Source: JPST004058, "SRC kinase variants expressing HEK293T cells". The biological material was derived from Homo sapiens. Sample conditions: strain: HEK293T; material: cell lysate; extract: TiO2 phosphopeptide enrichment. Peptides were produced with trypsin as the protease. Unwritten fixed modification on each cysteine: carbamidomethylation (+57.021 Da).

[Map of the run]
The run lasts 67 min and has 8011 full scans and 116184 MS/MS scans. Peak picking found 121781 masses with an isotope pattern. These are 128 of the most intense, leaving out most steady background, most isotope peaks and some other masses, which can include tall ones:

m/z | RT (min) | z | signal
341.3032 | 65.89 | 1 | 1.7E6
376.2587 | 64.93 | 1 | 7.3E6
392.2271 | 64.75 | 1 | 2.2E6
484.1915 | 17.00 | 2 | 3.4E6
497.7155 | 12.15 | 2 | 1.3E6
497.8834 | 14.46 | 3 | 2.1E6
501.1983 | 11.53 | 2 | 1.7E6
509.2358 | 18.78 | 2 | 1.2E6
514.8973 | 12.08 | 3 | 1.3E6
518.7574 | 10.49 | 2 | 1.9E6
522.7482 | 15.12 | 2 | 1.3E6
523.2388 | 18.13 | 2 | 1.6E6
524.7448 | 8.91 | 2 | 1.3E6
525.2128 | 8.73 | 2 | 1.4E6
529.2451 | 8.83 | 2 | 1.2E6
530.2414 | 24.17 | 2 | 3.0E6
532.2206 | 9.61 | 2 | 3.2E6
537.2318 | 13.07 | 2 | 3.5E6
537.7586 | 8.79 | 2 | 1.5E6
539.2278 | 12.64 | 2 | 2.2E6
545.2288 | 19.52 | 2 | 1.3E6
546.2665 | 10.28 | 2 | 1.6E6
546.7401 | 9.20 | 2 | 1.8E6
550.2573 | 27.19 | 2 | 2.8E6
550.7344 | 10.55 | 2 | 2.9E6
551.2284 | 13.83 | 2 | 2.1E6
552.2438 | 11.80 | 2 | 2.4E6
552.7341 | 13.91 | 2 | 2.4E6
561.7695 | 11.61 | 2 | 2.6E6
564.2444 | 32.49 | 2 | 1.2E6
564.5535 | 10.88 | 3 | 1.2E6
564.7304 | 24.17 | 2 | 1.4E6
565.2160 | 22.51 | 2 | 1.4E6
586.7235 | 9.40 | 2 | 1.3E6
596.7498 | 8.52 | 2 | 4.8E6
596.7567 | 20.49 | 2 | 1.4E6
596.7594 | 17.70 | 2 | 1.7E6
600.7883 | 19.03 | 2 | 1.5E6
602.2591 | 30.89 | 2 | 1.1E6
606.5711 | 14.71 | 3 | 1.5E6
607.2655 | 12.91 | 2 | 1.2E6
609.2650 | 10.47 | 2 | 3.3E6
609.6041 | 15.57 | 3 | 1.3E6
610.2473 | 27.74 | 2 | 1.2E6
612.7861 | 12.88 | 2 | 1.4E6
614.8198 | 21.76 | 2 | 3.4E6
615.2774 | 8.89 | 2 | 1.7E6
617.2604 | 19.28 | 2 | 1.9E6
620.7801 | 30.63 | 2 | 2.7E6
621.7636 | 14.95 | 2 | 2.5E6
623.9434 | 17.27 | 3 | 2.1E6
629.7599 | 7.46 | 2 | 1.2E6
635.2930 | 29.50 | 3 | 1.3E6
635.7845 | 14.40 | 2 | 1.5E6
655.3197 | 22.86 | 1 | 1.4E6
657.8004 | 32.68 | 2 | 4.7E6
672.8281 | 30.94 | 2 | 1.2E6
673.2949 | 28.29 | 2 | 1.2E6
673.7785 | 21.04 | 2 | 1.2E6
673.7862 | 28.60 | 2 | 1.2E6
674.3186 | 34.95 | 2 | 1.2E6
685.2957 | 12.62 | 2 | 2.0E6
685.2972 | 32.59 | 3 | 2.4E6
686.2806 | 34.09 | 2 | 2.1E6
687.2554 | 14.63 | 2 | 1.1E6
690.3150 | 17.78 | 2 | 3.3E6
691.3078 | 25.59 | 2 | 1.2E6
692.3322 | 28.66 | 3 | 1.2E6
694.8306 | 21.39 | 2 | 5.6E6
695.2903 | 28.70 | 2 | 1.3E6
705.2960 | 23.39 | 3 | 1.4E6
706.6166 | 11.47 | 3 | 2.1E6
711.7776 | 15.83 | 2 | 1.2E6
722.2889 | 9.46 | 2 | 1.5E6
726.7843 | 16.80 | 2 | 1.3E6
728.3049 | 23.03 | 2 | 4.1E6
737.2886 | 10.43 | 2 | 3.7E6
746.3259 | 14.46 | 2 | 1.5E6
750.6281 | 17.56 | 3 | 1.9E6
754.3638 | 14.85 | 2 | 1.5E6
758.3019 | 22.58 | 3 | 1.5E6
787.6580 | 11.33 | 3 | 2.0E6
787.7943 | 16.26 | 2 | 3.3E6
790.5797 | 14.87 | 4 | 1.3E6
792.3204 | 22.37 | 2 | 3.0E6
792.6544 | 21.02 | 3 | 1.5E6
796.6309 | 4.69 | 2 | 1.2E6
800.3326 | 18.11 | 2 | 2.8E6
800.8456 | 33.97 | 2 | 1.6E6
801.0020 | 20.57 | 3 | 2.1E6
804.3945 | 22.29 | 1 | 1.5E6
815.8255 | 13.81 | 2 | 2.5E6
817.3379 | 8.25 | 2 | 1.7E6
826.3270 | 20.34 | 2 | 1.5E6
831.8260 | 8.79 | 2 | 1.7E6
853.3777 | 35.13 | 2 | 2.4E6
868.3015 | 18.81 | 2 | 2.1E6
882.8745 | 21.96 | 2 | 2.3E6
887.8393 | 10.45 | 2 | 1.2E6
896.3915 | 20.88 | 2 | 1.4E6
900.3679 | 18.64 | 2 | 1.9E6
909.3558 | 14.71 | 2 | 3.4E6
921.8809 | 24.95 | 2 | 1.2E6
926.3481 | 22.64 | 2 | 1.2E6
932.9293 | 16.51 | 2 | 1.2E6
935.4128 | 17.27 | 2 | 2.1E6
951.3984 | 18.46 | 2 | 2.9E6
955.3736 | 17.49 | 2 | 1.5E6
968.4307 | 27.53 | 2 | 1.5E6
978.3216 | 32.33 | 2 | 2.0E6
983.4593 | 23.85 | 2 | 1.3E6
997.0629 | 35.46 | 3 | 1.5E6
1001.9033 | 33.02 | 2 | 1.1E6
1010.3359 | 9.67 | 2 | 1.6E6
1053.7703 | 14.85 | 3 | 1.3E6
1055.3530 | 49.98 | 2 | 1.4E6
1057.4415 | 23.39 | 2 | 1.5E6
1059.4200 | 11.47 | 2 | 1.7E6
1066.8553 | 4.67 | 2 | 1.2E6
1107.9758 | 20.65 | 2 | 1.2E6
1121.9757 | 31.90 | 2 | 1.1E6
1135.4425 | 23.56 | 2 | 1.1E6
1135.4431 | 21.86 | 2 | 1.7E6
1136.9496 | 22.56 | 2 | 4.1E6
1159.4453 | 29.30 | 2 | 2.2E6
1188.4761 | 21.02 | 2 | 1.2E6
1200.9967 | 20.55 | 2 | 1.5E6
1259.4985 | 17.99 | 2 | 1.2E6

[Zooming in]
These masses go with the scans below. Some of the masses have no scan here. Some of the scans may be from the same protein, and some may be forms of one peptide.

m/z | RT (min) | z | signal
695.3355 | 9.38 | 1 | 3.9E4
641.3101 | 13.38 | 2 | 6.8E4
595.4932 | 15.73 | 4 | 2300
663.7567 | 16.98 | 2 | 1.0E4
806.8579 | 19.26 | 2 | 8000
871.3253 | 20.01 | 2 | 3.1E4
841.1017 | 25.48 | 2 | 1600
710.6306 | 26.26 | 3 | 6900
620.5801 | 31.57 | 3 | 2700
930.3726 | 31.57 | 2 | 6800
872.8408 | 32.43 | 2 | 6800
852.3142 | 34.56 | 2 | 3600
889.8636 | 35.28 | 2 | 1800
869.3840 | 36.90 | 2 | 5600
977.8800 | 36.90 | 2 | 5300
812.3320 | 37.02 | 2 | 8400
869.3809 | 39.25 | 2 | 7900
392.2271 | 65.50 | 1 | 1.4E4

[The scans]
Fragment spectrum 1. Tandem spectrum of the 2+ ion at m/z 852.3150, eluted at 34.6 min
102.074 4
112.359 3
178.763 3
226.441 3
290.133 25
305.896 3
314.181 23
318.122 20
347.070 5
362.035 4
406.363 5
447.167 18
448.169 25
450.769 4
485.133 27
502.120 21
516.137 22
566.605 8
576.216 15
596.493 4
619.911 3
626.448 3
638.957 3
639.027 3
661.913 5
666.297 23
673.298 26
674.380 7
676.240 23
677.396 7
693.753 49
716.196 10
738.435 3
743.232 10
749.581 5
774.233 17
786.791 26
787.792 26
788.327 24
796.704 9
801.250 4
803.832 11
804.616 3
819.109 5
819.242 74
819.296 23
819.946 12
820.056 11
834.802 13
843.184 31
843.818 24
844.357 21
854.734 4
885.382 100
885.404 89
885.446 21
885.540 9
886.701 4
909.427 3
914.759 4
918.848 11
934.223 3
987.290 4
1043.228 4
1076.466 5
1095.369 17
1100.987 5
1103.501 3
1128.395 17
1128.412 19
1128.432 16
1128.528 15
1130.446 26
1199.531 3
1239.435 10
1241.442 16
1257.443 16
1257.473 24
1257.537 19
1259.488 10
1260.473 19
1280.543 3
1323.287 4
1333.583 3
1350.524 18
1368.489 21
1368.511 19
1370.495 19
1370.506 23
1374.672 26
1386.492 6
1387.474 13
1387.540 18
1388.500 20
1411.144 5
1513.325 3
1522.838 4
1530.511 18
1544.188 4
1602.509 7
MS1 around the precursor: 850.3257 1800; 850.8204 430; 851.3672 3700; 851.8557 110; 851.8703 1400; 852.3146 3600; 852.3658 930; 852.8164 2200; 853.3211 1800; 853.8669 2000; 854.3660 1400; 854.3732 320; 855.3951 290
Putative peptide: MWEEY(ph)PDVY(ph)GVR, 99%
Source protein: Chromodomain-helicase-DNA-binding protein 2 (CHD2, O14647)
Peak annotations: {"673.298": "y5", "788.327": "y6", "885.382": "y7", "1128.412": "y8", "1257.473": "y9", "1386.492": "y10", "693.753": "y10^2", "786.791": "y11^2", "318.122": "b2", "447.167": "b3", "576.216": "b4", "819.242": "b5", "314.181": "y3-NH3", "1239.435": "y9-H2O", "1368.489": "y10-H2O", "290.133": "a2", "502.120": "internal EEY(ph)"}

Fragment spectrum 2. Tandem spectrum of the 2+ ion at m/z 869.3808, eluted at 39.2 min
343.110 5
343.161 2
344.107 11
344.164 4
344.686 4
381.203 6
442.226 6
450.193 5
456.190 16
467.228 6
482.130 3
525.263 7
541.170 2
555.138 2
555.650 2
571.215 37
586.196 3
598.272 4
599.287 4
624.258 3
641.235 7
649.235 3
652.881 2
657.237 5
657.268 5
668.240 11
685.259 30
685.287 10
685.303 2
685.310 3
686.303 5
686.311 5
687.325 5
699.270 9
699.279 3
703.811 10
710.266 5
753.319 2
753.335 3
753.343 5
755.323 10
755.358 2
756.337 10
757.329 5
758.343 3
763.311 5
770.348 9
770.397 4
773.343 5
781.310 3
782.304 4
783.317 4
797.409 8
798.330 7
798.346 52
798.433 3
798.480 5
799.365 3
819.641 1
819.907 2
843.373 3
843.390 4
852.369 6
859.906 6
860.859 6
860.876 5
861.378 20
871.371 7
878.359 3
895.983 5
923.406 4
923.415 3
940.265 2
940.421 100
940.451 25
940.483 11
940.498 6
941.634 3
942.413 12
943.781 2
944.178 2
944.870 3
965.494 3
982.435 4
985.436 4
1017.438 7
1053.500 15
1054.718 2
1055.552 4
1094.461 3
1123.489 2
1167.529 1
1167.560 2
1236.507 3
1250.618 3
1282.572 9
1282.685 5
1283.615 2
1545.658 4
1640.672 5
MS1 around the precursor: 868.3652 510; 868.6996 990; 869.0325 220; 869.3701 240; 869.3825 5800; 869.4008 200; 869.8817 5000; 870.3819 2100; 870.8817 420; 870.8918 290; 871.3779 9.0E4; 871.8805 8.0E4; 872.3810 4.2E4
Putative peptide: VY(ph)LDNLPSASMYER, 99%
Source protein: Peptidylprolyl isomerase domain and WD repeat-containing protein 1 (PPWD1, Q96BP3)
Peak annotations: {"467.228": "y3", "598.272": "y4", "685.303": "y5", "756.337": "y6", "843.373": "y7", "940.421": "y8", "1053.500": "y9", "1167.560": "y10", "1282.572": "y11", "343.110": "b2", "456.190": "b3", "571.215": "b4", "685.259": "b5", "798.346": "b6", "982.435": "b8", "450.193": "y3-NH3", "923.406": "y8-NH3", "668.240": "b5-NH3", "781.310": "b6-NH3", "878.359": "b7-NH3", "1123.489": "b10-NH3", "1545.658": "b13-H2O", "657.268": "a5", "770.348": "a6", "860.876": "prec-NH3^2", "343.161": "internal LDN", "586.196": "internal Y(ph)LDN"}

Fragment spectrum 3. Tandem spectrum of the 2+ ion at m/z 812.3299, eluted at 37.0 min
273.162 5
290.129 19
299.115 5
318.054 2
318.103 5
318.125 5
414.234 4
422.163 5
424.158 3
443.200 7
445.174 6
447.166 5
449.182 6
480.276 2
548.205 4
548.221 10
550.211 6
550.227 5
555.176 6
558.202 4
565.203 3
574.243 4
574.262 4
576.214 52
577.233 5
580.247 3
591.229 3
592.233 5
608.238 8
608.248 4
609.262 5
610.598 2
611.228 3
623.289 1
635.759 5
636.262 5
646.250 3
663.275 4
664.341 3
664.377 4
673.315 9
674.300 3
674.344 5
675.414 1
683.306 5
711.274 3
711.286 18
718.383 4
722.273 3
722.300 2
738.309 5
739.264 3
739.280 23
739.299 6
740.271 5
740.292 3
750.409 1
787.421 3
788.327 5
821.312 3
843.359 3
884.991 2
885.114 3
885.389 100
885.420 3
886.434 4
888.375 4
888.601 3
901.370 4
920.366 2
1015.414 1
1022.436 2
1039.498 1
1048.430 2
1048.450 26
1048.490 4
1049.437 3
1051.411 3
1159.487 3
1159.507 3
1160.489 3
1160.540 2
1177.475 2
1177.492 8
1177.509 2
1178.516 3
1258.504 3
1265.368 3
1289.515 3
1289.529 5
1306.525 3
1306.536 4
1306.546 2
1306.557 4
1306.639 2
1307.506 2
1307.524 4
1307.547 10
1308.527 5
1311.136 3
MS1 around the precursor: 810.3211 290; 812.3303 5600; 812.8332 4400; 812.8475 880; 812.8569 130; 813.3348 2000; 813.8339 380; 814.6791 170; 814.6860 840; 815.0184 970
Against scan 1, the neutral mass is about 79.97 Da lighter. The peaks in common include scan 1's b2, b3, b4, y6 and y7. Moved by the same mass: that scan's b5 to 739.280, y8 to 1048.450, y9 to 1177.492, y10 to 1306.536.
Putative peptide: MWEEYPDVY(ph)GVR, 99%
Source protein: Chromodomain-helicase-DNA-binding protein 2 (CHD2, O14647)
Peak annotations: {"574.243": "y4", "673.315": "y5", "788.327": "y6", "885.389": "y7", "443.200": "y7^2", "1048.450": "y8", "1177.492": "y9", "1306.536": "y10", "318.125": "b2", "447.166": "b3", "576.214": "b4", "739.280": "b5", "1159.487": "y9-H2O", "1160.489": "y9-NH3", "580.247": "y9-H2O^2", "1289.515": "y10-NH3", "738.309": "y11-NH3^2", "558.202": "b4-H2O", "290.129": "a2", "548.221": "a4", "711.286": "a5", "445.174": "internal WEE", "608.238": "internal WEEY", "711.274": "internal PDVY(ph)GV"}

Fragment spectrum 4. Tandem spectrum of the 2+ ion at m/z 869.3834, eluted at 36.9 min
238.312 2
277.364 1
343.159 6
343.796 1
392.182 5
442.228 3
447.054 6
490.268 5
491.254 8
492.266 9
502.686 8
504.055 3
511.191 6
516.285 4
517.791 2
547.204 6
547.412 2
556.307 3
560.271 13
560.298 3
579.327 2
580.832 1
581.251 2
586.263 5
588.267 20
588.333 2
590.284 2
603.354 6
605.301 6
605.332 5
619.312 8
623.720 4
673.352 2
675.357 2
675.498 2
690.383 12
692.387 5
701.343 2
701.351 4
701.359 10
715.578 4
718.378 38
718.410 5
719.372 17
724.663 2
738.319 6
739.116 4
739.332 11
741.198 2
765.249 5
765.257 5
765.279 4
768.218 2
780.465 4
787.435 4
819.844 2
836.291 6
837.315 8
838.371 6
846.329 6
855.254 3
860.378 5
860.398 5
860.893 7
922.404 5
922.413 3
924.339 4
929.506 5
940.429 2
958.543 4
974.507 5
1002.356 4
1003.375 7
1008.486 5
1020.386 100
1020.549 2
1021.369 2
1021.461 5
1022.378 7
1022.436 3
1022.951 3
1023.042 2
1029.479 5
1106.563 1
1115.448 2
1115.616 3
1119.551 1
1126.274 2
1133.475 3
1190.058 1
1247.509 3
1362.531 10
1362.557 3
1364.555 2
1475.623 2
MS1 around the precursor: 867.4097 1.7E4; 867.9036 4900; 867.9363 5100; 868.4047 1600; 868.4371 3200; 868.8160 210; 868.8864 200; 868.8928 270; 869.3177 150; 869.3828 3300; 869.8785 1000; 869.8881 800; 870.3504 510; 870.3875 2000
Putative peptide: VYLDNLPSASMY(ph)ER, 95%
Source protein: Peptidylprolyl isomerase domain and WD repeat-containing protein 1 (PPWD1, Q96BP3)
Peak annotations: {"765.257": "y5", "836.291": "y6", "1020.386": "y8", "1133.475": "y9", "1247.509": "y10", "1362.531": "y11", "1475.623": "y12", "738.319": "y12^2", "819.844": "y13^2", "491.254": "b4", "605.301": "b5", "718.378": "b6", "1002.356": "y8-H2O", "1003.375": "y8-NH3", "1115.448": "y9-H2O", "588.267": "b5-NH3", "701.351": "b6-NH3", "690.383": "a6", "860.378": "prec-H2O^2", "343.159": "internal LDN", "392.182": "internal YLD"}

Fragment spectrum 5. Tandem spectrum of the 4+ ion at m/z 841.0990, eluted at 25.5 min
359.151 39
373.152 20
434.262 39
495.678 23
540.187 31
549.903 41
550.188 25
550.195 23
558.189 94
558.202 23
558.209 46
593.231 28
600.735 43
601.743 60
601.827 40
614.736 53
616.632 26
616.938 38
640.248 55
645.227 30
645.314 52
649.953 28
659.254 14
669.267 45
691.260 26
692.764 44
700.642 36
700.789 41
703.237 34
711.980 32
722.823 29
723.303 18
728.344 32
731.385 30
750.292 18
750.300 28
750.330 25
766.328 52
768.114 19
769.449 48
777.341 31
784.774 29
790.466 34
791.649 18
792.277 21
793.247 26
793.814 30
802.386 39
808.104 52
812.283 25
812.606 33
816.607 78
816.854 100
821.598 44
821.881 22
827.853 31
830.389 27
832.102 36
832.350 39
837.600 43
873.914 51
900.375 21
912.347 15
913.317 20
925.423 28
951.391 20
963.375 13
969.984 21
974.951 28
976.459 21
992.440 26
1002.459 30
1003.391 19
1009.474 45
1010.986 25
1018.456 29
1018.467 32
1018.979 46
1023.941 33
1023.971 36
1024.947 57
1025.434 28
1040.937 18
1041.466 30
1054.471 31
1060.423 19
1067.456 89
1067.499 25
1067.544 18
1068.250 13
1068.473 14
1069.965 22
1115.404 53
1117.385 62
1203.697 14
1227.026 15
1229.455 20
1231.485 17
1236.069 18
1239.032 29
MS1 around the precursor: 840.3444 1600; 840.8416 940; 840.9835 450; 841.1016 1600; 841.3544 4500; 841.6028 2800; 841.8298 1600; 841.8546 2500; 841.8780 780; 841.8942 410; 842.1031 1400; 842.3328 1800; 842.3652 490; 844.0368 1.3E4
Putative peptide: DSTSQHDDDNISTTSGFSS(ph)RAS(ph)DKDITVSK, 35%; DSTSQHDDDNISTTSGFS(ph)SRAS(ph)DKDITVSK, 30%; DSTSQHDDDNISTTSGFS(ph)S(ph)RASDKDITVSK, 20%
The peaks do not settle the modification site.
Source protein: Nuclear pore complex protein Nup153 (NUP153, P49790)
Peak annotations (first sequence): {"434.262": "y4", "790.466": "y7", "777.341": "y13^2", "1023.941": "y18^2", "1067.456": "y19^2", "711.980": "y19^3", "1115.404": "b10", "558.202": "b10^2", "614.736": "b11^2", "1054.471": "y9-H2O", "728.344": "y13-H3PO4^2", "830.389": "y15-H3PO4^2", "873.914": "y16-H3PO4^2", "974.951": "y18-H3PO4^2", "1018.467": "y19-H3PO4^2", "750.300": "b14-H2O^2", "793.814": "b15-H2O^2", "816.607": "prec-H3PO4^4", "558.209": "internal FSS(ph)R", "816.854": "prec-H3PO4^4 isotope"}

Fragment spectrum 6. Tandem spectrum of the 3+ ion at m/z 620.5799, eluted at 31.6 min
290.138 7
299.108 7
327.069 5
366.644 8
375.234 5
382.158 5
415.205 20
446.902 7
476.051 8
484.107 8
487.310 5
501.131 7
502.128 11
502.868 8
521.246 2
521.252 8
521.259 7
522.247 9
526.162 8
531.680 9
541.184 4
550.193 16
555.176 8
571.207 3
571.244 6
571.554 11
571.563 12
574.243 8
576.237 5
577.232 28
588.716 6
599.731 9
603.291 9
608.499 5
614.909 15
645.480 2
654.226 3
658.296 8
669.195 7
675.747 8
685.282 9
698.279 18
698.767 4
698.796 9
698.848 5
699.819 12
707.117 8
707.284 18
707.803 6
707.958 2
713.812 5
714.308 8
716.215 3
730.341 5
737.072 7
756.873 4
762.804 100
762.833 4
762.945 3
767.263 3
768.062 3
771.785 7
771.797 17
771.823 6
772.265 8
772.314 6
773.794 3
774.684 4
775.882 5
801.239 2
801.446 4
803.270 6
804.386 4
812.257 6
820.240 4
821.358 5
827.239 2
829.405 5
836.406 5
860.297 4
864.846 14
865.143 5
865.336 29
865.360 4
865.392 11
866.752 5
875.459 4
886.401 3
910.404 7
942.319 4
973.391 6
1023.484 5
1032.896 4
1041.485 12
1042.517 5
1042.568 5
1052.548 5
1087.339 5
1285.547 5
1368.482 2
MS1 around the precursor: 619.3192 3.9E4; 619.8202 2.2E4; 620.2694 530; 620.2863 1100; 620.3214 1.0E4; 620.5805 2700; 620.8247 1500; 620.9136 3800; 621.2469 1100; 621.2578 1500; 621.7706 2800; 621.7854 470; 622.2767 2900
Against scan 1, the neutral mass is about 156.10 Da heavier. Moved by the same mass, divided by the ion's charge: that scan's y5 to 829.405 (y6 here), y7 to 1041.485 (y8 here), y10^2 to 771.797 (y11^2 here), y11^2 to 864.846 (y12^2 here).
Putative peptide: MWEEY(ph)PDVY(ph)GVRR, 99%
Source protein: Chromodomain-helicase-DNA-binding protein 2 (CHD2, O14647)
Peak annotations: {"487.310": "y4", "730.341": "y5", "829.405": "y6", "415.205": "y6^2", "1041.485": "y8", "521.246": "y8^2", "707.284": "y10^2", "771.797": "y11^2", "864.846": "y12^2", "1023.484": "y8-H2O", "698.279": "y10-H2O^2", "698.767": "y10-NH3^2", "762.804": "y11-H2O^2", "801.239": "b5-H2O", "614.909": "prec-NH3^3"}

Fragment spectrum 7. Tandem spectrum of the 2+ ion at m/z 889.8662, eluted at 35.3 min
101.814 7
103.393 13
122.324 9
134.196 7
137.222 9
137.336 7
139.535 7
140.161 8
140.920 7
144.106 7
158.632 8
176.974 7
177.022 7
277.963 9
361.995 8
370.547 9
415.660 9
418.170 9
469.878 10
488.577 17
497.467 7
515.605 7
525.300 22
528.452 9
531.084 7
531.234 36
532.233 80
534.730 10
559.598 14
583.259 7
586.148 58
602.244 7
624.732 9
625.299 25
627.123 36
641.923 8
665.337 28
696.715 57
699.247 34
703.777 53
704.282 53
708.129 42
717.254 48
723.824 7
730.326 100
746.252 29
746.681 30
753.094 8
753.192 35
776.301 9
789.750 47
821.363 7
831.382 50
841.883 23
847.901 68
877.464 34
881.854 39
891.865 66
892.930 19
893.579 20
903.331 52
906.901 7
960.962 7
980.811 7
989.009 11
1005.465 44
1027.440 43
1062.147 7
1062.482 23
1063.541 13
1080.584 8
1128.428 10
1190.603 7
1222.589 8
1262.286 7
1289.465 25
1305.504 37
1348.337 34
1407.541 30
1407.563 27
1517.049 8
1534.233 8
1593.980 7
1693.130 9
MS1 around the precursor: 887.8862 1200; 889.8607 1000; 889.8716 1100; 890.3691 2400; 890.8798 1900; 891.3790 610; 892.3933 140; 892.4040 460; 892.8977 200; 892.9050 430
Putative peptide: SGDITY(ph)GQFAQLY(ph)R, 90%
Source protein: 1-phosphatidylinositol 4,5-bisphosphate phosphodiesterase gamma-1 (PLCG1, P19174)
Peak annotations: {"531.234": "y3", "730.326": "y5", "1005.465": "y7", "1062.482": "y8", "1305.504": "y9", "703.777": "y10^2", "717.254": "b6", "699.247": "b6-H2O", "704.282": "y10^2 isotope"}

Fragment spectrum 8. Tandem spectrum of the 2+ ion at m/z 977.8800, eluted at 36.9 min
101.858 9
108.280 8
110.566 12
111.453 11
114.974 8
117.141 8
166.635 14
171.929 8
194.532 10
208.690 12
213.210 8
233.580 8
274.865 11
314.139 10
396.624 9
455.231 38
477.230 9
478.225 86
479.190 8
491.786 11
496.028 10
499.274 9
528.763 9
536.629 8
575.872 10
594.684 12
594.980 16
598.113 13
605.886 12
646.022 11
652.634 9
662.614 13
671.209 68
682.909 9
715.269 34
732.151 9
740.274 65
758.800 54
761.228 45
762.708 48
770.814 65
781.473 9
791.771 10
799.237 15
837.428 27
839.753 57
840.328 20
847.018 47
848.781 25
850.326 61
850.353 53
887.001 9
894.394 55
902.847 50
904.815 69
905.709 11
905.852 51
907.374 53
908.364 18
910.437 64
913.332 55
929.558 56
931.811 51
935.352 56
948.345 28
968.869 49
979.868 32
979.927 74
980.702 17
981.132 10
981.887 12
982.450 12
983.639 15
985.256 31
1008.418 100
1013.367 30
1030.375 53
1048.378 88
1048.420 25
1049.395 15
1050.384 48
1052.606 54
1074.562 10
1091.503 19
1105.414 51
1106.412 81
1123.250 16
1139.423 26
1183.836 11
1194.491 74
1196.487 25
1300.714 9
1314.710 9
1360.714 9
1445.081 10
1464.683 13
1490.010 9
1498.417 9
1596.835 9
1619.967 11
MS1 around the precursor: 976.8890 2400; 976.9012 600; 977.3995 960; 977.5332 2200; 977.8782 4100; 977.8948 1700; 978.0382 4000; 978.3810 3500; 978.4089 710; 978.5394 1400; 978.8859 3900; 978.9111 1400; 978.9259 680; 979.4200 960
Putative peptide: SGMIEY(ph)WTGPPHEY(ph)K, 90%
Source protein: Peptidylprolyl isomerase domain and WD repeat-containing protein 1 (PPWD1, Q96BP3)
Peak annotations: {"850.353": "y6", "907.374": "y7", "1008.418": "y8", "1194.491": "y9", "840.328": "y12^2", "905.852": "y13^2", "1048.378": "b8", "1105.414": "b9", "904.815": "b14^2", "1030.375": "b8-H2O", "968.869": "prec-H2O^2"}

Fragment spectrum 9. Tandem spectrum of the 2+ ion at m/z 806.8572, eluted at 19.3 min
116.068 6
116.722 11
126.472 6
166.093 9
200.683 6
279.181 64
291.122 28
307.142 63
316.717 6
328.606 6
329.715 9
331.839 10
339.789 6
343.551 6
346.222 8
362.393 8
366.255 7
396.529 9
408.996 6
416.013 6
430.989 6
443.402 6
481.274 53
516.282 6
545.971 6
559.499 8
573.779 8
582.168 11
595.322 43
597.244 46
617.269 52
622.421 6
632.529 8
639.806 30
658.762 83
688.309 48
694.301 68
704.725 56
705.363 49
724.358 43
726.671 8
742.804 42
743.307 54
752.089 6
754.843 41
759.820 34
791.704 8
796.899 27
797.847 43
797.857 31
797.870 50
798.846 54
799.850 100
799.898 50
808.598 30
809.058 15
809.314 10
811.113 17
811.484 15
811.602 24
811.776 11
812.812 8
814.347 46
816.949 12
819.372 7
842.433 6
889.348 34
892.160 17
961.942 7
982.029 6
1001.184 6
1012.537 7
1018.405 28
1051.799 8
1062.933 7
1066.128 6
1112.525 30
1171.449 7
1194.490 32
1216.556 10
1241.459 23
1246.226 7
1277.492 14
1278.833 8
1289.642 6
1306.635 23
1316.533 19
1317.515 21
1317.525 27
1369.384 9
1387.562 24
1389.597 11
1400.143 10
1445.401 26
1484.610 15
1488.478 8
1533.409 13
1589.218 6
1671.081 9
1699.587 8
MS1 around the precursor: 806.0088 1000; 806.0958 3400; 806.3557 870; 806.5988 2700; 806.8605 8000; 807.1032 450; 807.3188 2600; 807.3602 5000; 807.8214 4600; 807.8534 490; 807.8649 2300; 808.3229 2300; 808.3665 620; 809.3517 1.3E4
Putative peptide: KPAPSNEPEY(ph)LCK, 99%
Source protein: Chromodomain-helicase-DNA-binding protein 2 (CHD2, O14647)
Peak annotations: {"307.142": "y2", "889.348": "y6", "1018.405": "y7", "1316.533": "y10", "658.762": "y10^2", "1387.562": "y11", "1484.610": "y12", "742.804": "y12^2", "481.274": "b5", "595.322": "b6", "724.358": "b7", "597.244": "b10^2", "279.181": "b3-H2O", "797.847": "prec-H2O^2", "743.307": "y12^2 isotope", "1317.525": "y10 isotope"}

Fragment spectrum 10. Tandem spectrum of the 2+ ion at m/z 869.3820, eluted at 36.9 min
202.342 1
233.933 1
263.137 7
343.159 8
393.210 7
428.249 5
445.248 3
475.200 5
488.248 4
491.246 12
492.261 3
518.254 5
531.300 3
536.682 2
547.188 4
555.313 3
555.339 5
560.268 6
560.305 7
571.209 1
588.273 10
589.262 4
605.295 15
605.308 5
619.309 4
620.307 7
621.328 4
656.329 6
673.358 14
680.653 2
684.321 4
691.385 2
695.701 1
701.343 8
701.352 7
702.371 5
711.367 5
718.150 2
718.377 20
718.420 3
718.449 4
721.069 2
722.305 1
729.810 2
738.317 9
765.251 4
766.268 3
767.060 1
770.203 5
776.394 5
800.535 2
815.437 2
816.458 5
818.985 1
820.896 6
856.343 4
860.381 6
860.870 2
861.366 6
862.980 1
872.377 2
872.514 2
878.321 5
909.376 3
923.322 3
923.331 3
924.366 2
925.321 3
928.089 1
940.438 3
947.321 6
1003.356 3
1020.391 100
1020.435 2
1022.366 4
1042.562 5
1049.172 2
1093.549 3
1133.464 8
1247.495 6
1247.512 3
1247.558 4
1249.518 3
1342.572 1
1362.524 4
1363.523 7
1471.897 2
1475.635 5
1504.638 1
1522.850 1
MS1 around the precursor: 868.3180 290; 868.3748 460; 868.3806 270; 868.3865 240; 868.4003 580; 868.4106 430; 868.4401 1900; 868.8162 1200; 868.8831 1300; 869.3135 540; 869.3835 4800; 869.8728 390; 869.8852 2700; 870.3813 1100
The same precursor as scan 4 and at about the same time. The peaks in common include scan 4's b6, y5, y8, y9, y10, y11, y12 and y12^2.
Putative peptide: VYLDNLPSASMY(ph)ER, 99%
Source protein: Peptidylprolyl isomerase domain and WD repeat-containing protein 1 (PPWD1, Q96BP3)
Peak annotations: {"547.188": "y3", "765.251": "y5", "923.331": "y7", "1020.391": "y8", "1133.464": "y9", "1247.512": "y10", "1362.524": "y11", "1475.635": "y12", "738.317": "y12^2", "263.137": "b2", "491.246": "b4", "605.295": "b5", "718.377": "b6", "815.437": "b7", "1003.356": "y8-NH3", "729.810": "y12-NH3^2", "588.273": "b5-NH3", "701.352": "b6-NH3", "860.381": "prec-H2O^2", "860.870": "prec-NH3^2", "343.159": "internal LDN"}

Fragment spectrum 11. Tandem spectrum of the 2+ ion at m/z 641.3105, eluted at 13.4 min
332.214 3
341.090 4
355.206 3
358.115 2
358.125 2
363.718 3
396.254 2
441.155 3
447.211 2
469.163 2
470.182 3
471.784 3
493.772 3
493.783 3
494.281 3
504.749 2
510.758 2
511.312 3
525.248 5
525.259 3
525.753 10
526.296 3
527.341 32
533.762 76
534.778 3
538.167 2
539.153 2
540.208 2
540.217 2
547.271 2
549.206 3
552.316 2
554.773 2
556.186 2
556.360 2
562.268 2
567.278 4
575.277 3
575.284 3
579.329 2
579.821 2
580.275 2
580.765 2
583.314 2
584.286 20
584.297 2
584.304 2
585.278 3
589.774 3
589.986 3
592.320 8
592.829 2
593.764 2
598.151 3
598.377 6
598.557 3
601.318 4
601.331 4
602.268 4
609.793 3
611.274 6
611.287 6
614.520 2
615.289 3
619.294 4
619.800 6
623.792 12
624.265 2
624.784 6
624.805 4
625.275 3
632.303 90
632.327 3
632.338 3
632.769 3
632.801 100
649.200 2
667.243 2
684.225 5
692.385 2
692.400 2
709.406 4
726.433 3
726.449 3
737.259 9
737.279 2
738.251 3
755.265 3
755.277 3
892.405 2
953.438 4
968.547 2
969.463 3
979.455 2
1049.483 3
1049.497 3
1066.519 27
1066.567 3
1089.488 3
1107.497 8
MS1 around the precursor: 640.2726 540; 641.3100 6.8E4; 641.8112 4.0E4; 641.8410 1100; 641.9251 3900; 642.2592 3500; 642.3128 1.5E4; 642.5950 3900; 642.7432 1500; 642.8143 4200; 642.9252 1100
Putative peptide: NTPY(ph)QAPVRR, 99%
Source protein: Nuclear pore complex protein Nup153 (NUP153, P49790)
Peak annotations: {"527.341": "y4", "598.377": "y5", "726.433": "y6", "363.718": "y6^2", "969.463": "y7", "1066.519": "y8", "533.762": "y8^2", "584.286": "y9^2", "556.186": "b4", "755.277": "b6", "1107.497": "b9", "709.406": "y6-NH3", "355.206": "y6-NH3^2", "1049.497": "y8-NH3", "525.248": "y8-NH3^2", "575.284": "y9-H2O^2", "538.167": "b4-H2O", "539.153": "b4-NH3", "737.259": "b6-H2O", "738.251": "b6-NH3", "1089.488": "b9-H2O", "592.320": "prec-H3PO4^2", "632.303": "prec-H2O^2", "632.801": "prec-NH3^2", "341.090": "internal PY(ph)"}

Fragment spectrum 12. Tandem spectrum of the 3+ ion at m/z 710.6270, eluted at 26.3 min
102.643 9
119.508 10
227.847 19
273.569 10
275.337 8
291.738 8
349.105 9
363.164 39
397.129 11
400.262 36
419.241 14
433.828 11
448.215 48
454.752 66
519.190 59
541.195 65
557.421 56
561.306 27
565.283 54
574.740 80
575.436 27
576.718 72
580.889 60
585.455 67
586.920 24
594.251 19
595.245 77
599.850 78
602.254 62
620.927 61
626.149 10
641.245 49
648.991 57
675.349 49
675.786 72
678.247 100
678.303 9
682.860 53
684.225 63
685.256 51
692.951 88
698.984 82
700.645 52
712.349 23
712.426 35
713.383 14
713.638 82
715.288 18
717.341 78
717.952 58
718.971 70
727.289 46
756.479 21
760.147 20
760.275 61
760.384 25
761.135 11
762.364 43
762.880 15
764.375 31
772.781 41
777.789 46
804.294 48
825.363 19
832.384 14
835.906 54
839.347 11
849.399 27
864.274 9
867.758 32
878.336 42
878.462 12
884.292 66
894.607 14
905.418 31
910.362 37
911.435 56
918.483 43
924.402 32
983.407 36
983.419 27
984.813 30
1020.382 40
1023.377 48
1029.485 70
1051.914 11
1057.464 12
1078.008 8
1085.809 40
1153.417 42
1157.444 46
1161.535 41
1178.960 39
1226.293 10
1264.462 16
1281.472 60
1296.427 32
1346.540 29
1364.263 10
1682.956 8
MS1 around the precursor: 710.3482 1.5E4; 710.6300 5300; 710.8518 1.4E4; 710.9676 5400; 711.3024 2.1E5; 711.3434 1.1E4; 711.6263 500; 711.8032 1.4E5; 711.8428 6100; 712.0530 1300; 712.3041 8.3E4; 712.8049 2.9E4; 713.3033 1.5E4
Putative peptide: EDHLVY(ph)ADEESSNITDGR, 90%
Source protein: Nuclear pore complex protein Nup153 (NUP153, P49790)
Peak annotations: {"448.215": "y4", "561.306": "y5", "675.349": "y6", "762.364": "y7", "849.399": "y8", "1023.377": "b8", "576.718": "b9^2", "1281.472": "b10", "641.245": "b10^2", "832.384": "y8-NH3", "760.275": "y13-NH3^2"}

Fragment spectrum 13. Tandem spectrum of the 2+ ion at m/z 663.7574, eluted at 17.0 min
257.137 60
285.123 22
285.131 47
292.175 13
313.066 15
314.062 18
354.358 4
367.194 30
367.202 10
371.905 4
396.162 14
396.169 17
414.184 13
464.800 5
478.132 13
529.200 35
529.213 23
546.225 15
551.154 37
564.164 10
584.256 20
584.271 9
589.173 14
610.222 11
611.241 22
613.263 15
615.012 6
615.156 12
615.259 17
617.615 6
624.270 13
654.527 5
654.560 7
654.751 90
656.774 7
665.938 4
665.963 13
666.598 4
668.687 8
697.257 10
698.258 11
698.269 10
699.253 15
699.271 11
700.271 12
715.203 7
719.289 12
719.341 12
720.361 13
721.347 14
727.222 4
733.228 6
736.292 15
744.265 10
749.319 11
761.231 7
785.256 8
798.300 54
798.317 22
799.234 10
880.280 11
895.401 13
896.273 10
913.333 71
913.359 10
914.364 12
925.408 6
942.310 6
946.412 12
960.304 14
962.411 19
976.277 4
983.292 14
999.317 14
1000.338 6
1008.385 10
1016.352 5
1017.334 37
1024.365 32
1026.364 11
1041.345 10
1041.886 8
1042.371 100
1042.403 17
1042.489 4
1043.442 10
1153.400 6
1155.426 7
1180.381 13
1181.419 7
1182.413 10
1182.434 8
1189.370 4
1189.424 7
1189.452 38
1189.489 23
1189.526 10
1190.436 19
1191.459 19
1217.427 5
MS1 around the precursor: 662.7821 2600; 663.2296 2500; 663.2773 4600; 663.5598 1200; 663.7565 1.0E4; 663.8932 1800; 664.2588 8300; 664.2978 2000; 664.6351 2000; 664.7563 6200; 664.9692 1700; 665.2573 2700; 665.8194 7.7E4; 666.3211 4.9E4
Putative peptide: HFEDTSY(ph)GYK, 99%
Source protein: Sestrin-1 (SESN1, Q9Y6P5)
Peak annotations: {"367.194": "y3", "610.222": "y4", "697.257": "y5", "798.300": "y6", "913.333": "y7", "1042.371": "y8", "1189.452": "y9", "285.131": "b2", "529.200": "b4", "960.304": "b7", "1017.334": "b8", "1180.381": "b9", "1024.365": "y8-H2O", "396.169": "b3-H2O", "699.271": "b6-H2O", "942.310": "b7-H2O", "999.317": "b8-H2O", "257.137": "a2", "654.751": "prec-H2O^2"}

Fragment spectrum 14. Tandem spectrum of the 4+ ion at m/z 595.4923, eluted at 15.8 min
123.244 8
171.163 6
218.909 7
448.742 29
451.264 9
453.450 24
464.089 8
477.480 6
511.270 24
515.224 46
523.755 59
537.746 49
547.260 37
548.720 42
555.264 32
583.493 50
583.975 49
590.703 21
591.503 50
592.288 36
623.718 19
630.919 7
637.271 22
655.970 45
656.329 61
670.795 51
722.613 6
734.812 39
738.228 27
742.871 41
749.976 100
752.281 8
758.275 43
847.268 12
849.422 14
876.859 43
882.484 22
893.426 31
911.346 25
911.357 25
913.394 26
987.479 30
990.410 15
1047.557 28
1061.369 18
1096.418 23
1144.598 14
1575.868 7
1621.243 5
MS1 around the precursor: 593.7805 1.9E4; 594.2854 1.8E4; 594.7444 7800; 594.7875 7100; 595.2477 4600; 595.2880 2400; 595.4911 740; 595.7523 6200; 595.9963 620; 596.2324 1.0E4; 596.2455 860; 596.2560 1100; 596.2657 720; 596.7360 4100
Putative peptide: MSDHRPAMGYHGQGPSDHY(ph)R, 90%
Source protein: Chromodomain-helicase-DNA-binding protein 2 (CHD2, O14647)
Peak annotations: {"911.346": "y7", "1096.418": "y9", "548.720": "y9^2", "876.859": "y15^2", "749.976": "y19^3", "670.795": "b12^2", "734.812": "b13^2"}

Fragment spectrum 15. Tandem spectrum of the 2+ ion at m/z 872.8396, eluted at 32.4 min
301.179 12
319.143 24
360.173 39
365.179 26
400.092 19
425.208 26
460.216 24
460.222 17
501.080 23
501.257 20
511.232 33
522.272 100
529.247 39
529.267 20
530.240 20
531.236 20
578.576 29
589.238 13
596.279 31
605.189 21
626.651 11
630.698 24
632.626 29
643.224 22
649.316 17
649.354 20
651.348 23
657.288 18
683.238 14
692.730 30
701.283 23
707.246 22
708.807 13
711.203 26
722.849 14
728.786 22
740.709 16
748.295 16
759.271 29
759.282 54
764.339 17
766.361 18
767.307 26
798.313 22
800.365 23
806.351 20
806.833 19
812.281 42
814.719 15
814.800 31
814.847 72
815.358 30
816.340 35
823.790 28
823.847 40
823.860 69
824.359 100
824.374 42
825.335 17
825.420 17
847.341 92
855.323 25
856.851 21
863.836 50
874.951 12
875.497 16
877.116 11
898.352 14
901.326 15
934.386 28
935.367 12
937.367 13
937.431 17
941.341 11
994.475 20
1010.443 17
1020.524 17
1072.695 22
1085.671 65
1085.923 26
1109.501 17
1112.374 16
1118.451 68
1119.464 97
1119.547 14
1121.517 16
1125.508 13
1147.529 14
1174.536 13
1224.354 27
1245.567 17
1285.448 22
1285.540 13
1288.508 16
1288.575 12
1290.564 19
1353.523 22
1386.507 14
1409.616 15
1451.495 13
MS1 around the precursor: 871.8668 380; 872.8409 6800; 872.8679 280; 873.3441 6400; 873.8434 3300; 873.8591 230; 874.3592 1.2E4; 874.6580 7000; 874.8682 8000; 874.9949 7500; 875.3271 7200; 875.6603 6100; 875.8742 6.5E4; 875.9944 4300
Putative peptide: VQMTS(ph)PSSTGS(ph)PMFK, 95%
Source protein: Nuclear pore complex protein Nup153 (NUP153, P49790)
Peak annotations: {"522.272": "y4", "847.341": "y7", "934.386": "y8", "1118.451": "y10", "1285.448": "y11", "643.224": "y11^2", "1386.507": "y12", "759.282": "y13^2", "460.222": "b4", "898.352": "b8", "1451.495": "b13", "1288.508": "y12-H3PO4", "814.800": "y14-NH3^2", "529.247": "b5-H3PO4", "707.246": "b6-NH3", "800.365": "b8-H3PO4", "1353.523": "b13-H3PO4", "823.847": "prec-H3PO4^2", "863.836": "prec-H2O^2", "400.092": "internal MTS(ph)"}

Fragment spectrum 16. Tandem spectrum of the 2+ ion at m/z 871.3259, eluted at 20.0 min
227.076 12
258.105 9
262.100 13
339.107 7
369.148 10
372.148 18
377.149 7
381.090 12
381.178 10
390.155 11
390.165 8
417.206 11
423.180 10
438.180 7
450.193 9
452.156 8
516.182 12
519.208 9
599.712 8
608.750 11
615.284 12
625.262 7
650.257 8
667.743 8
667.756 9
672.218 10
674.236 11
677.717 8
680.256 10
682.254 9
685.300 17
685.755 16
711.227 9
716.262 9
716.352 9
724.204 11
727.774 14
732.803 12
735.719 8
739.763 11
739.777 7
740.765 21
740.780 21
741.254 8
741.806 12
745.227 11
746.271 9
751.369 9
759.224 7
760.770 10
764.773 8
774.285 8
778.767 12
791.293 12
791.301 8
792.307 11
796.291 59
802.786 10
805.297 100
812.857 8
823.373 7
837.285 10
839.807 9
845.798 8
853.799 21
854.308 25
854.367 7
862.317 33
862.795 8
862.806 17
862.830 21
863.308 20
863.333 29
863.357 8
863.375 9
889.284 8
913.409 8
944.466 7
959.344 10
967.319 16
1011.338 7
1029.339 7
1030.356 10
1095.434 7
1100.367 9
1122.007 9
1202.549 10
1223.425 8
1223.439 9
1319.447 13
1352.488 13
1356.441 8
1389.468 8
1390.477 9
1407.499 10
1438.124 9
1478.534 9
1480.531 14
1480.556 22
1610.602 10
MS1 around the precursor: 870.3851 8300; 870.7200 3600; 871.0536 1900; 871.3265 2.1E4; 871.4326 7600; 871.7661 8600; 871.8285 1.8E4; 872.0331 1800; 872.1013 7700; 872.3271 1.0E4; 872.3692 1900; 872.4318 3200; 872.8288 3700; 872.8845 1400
Putative peptide: TYASGYAHY(ph)EEQEN, 60%; TYASGY(ph)AHYEEQEN, 30%
The peaks do not settle the modification site.
Source protein: Zinc finger protein 330 (ZNF330, Q9Y3S2)
Peak annotations (first sequence): {"262.100": "y2", "390.165": "y3", "519.208": "y4", "1319.447": "y10", "423.180": "b4", "1223.439": "b10", "1352.488": "b11", "1480.531": "b12", "740.780": "b12^2", "805.297": "b13^2", "372.148": "y3-H2O", "1389.468": "y11-NH3", "625.262": "b6-H2O", "667.743": "b11-H2O^2", "796.291": "b13-H2O^2", "862.317": "prec-H2O^2", "862.806": "prec-NH3^2", "863.308": "prec-NH3^2 isotope", "1390.477": "y11-NH3 isotope"}

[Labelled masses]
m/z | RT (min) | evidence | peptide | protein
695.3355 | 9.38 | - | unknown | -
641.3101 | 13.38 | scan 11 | NTPY(ph)QAPVRR | NUP153
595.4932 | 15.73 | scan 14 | MSDHRPAMGYHGQGPSDHY(ph)R | CHD2
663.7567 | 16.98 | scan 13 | HFEDTSY(ph)GYK | SESN1
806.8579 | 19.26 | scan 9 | KPAPSNEPEY(ph)LCK | CHD2
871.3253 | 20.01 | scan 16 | TYASGYAHY(ph)EEQEN (site uncertain) | ZNF330
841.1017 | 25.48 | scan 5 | DSTSQHDDDNISTTSGFSS(ph)RAS(ph)DKDITVSK (site uncertain) | NUP153
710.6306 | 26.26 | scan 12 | EDHLVY(ph)ADEESSNITDGR | NUP153
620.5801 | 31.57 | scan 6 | MWEEY(ph)PDVY(ph)GVRR | CHD2
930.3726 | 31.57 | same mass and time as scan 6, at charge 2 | MWEEY(ph)PDVY(ph)GVRR | CHD2
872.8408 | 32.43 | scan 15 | VQMTS(ph)PSSTGS(ph)PMFK | NUP153
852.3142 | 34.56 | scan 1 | MWEEY(ph)PDVY(ph)GVR | CHD2
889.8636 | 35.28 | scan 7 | SGDITY(ph)GQFAQLY(ph)R | PLCG1
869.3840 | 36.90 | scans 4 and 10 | VYLDNLPSASMY(ph)ER | PPWD1
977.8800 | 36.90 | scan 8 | SGMIEY(ph)WTGPPHEY(ph)K | PPWD1
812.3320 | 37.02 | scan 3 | MWEEYPDVY(ph)GVR | CHD2
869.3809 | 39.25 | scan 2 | VY(ph)LDNLPSASMYER | PPWD1
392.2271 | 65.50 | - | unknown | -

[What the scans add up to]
- Scans 1, 3, 6, 9 and 14: 4 peptides of Chromodomain-helicase-DNA-binding protein 2 (CHD2, O14647). These scans cover residues 99-111, 404-416 and 1744-1763 of its 1828 residues.
- Scans 2, 4, 8 and 10: 2 peptides of Peptidylprolyl isomerase domain and WD repeat-containing protein 1 (PPWD1, Q96BP3). These scans cover residues 72-85 and 244-258 of its 646 residues.
- Scans 5, 11, 12 and 15: 4 peptides of Nuclear pore complex protein Nup153 (NUP153, P49790). These scans cover residues 83-100, 171-200, 280-289 and 512-526 of its 1475 residues.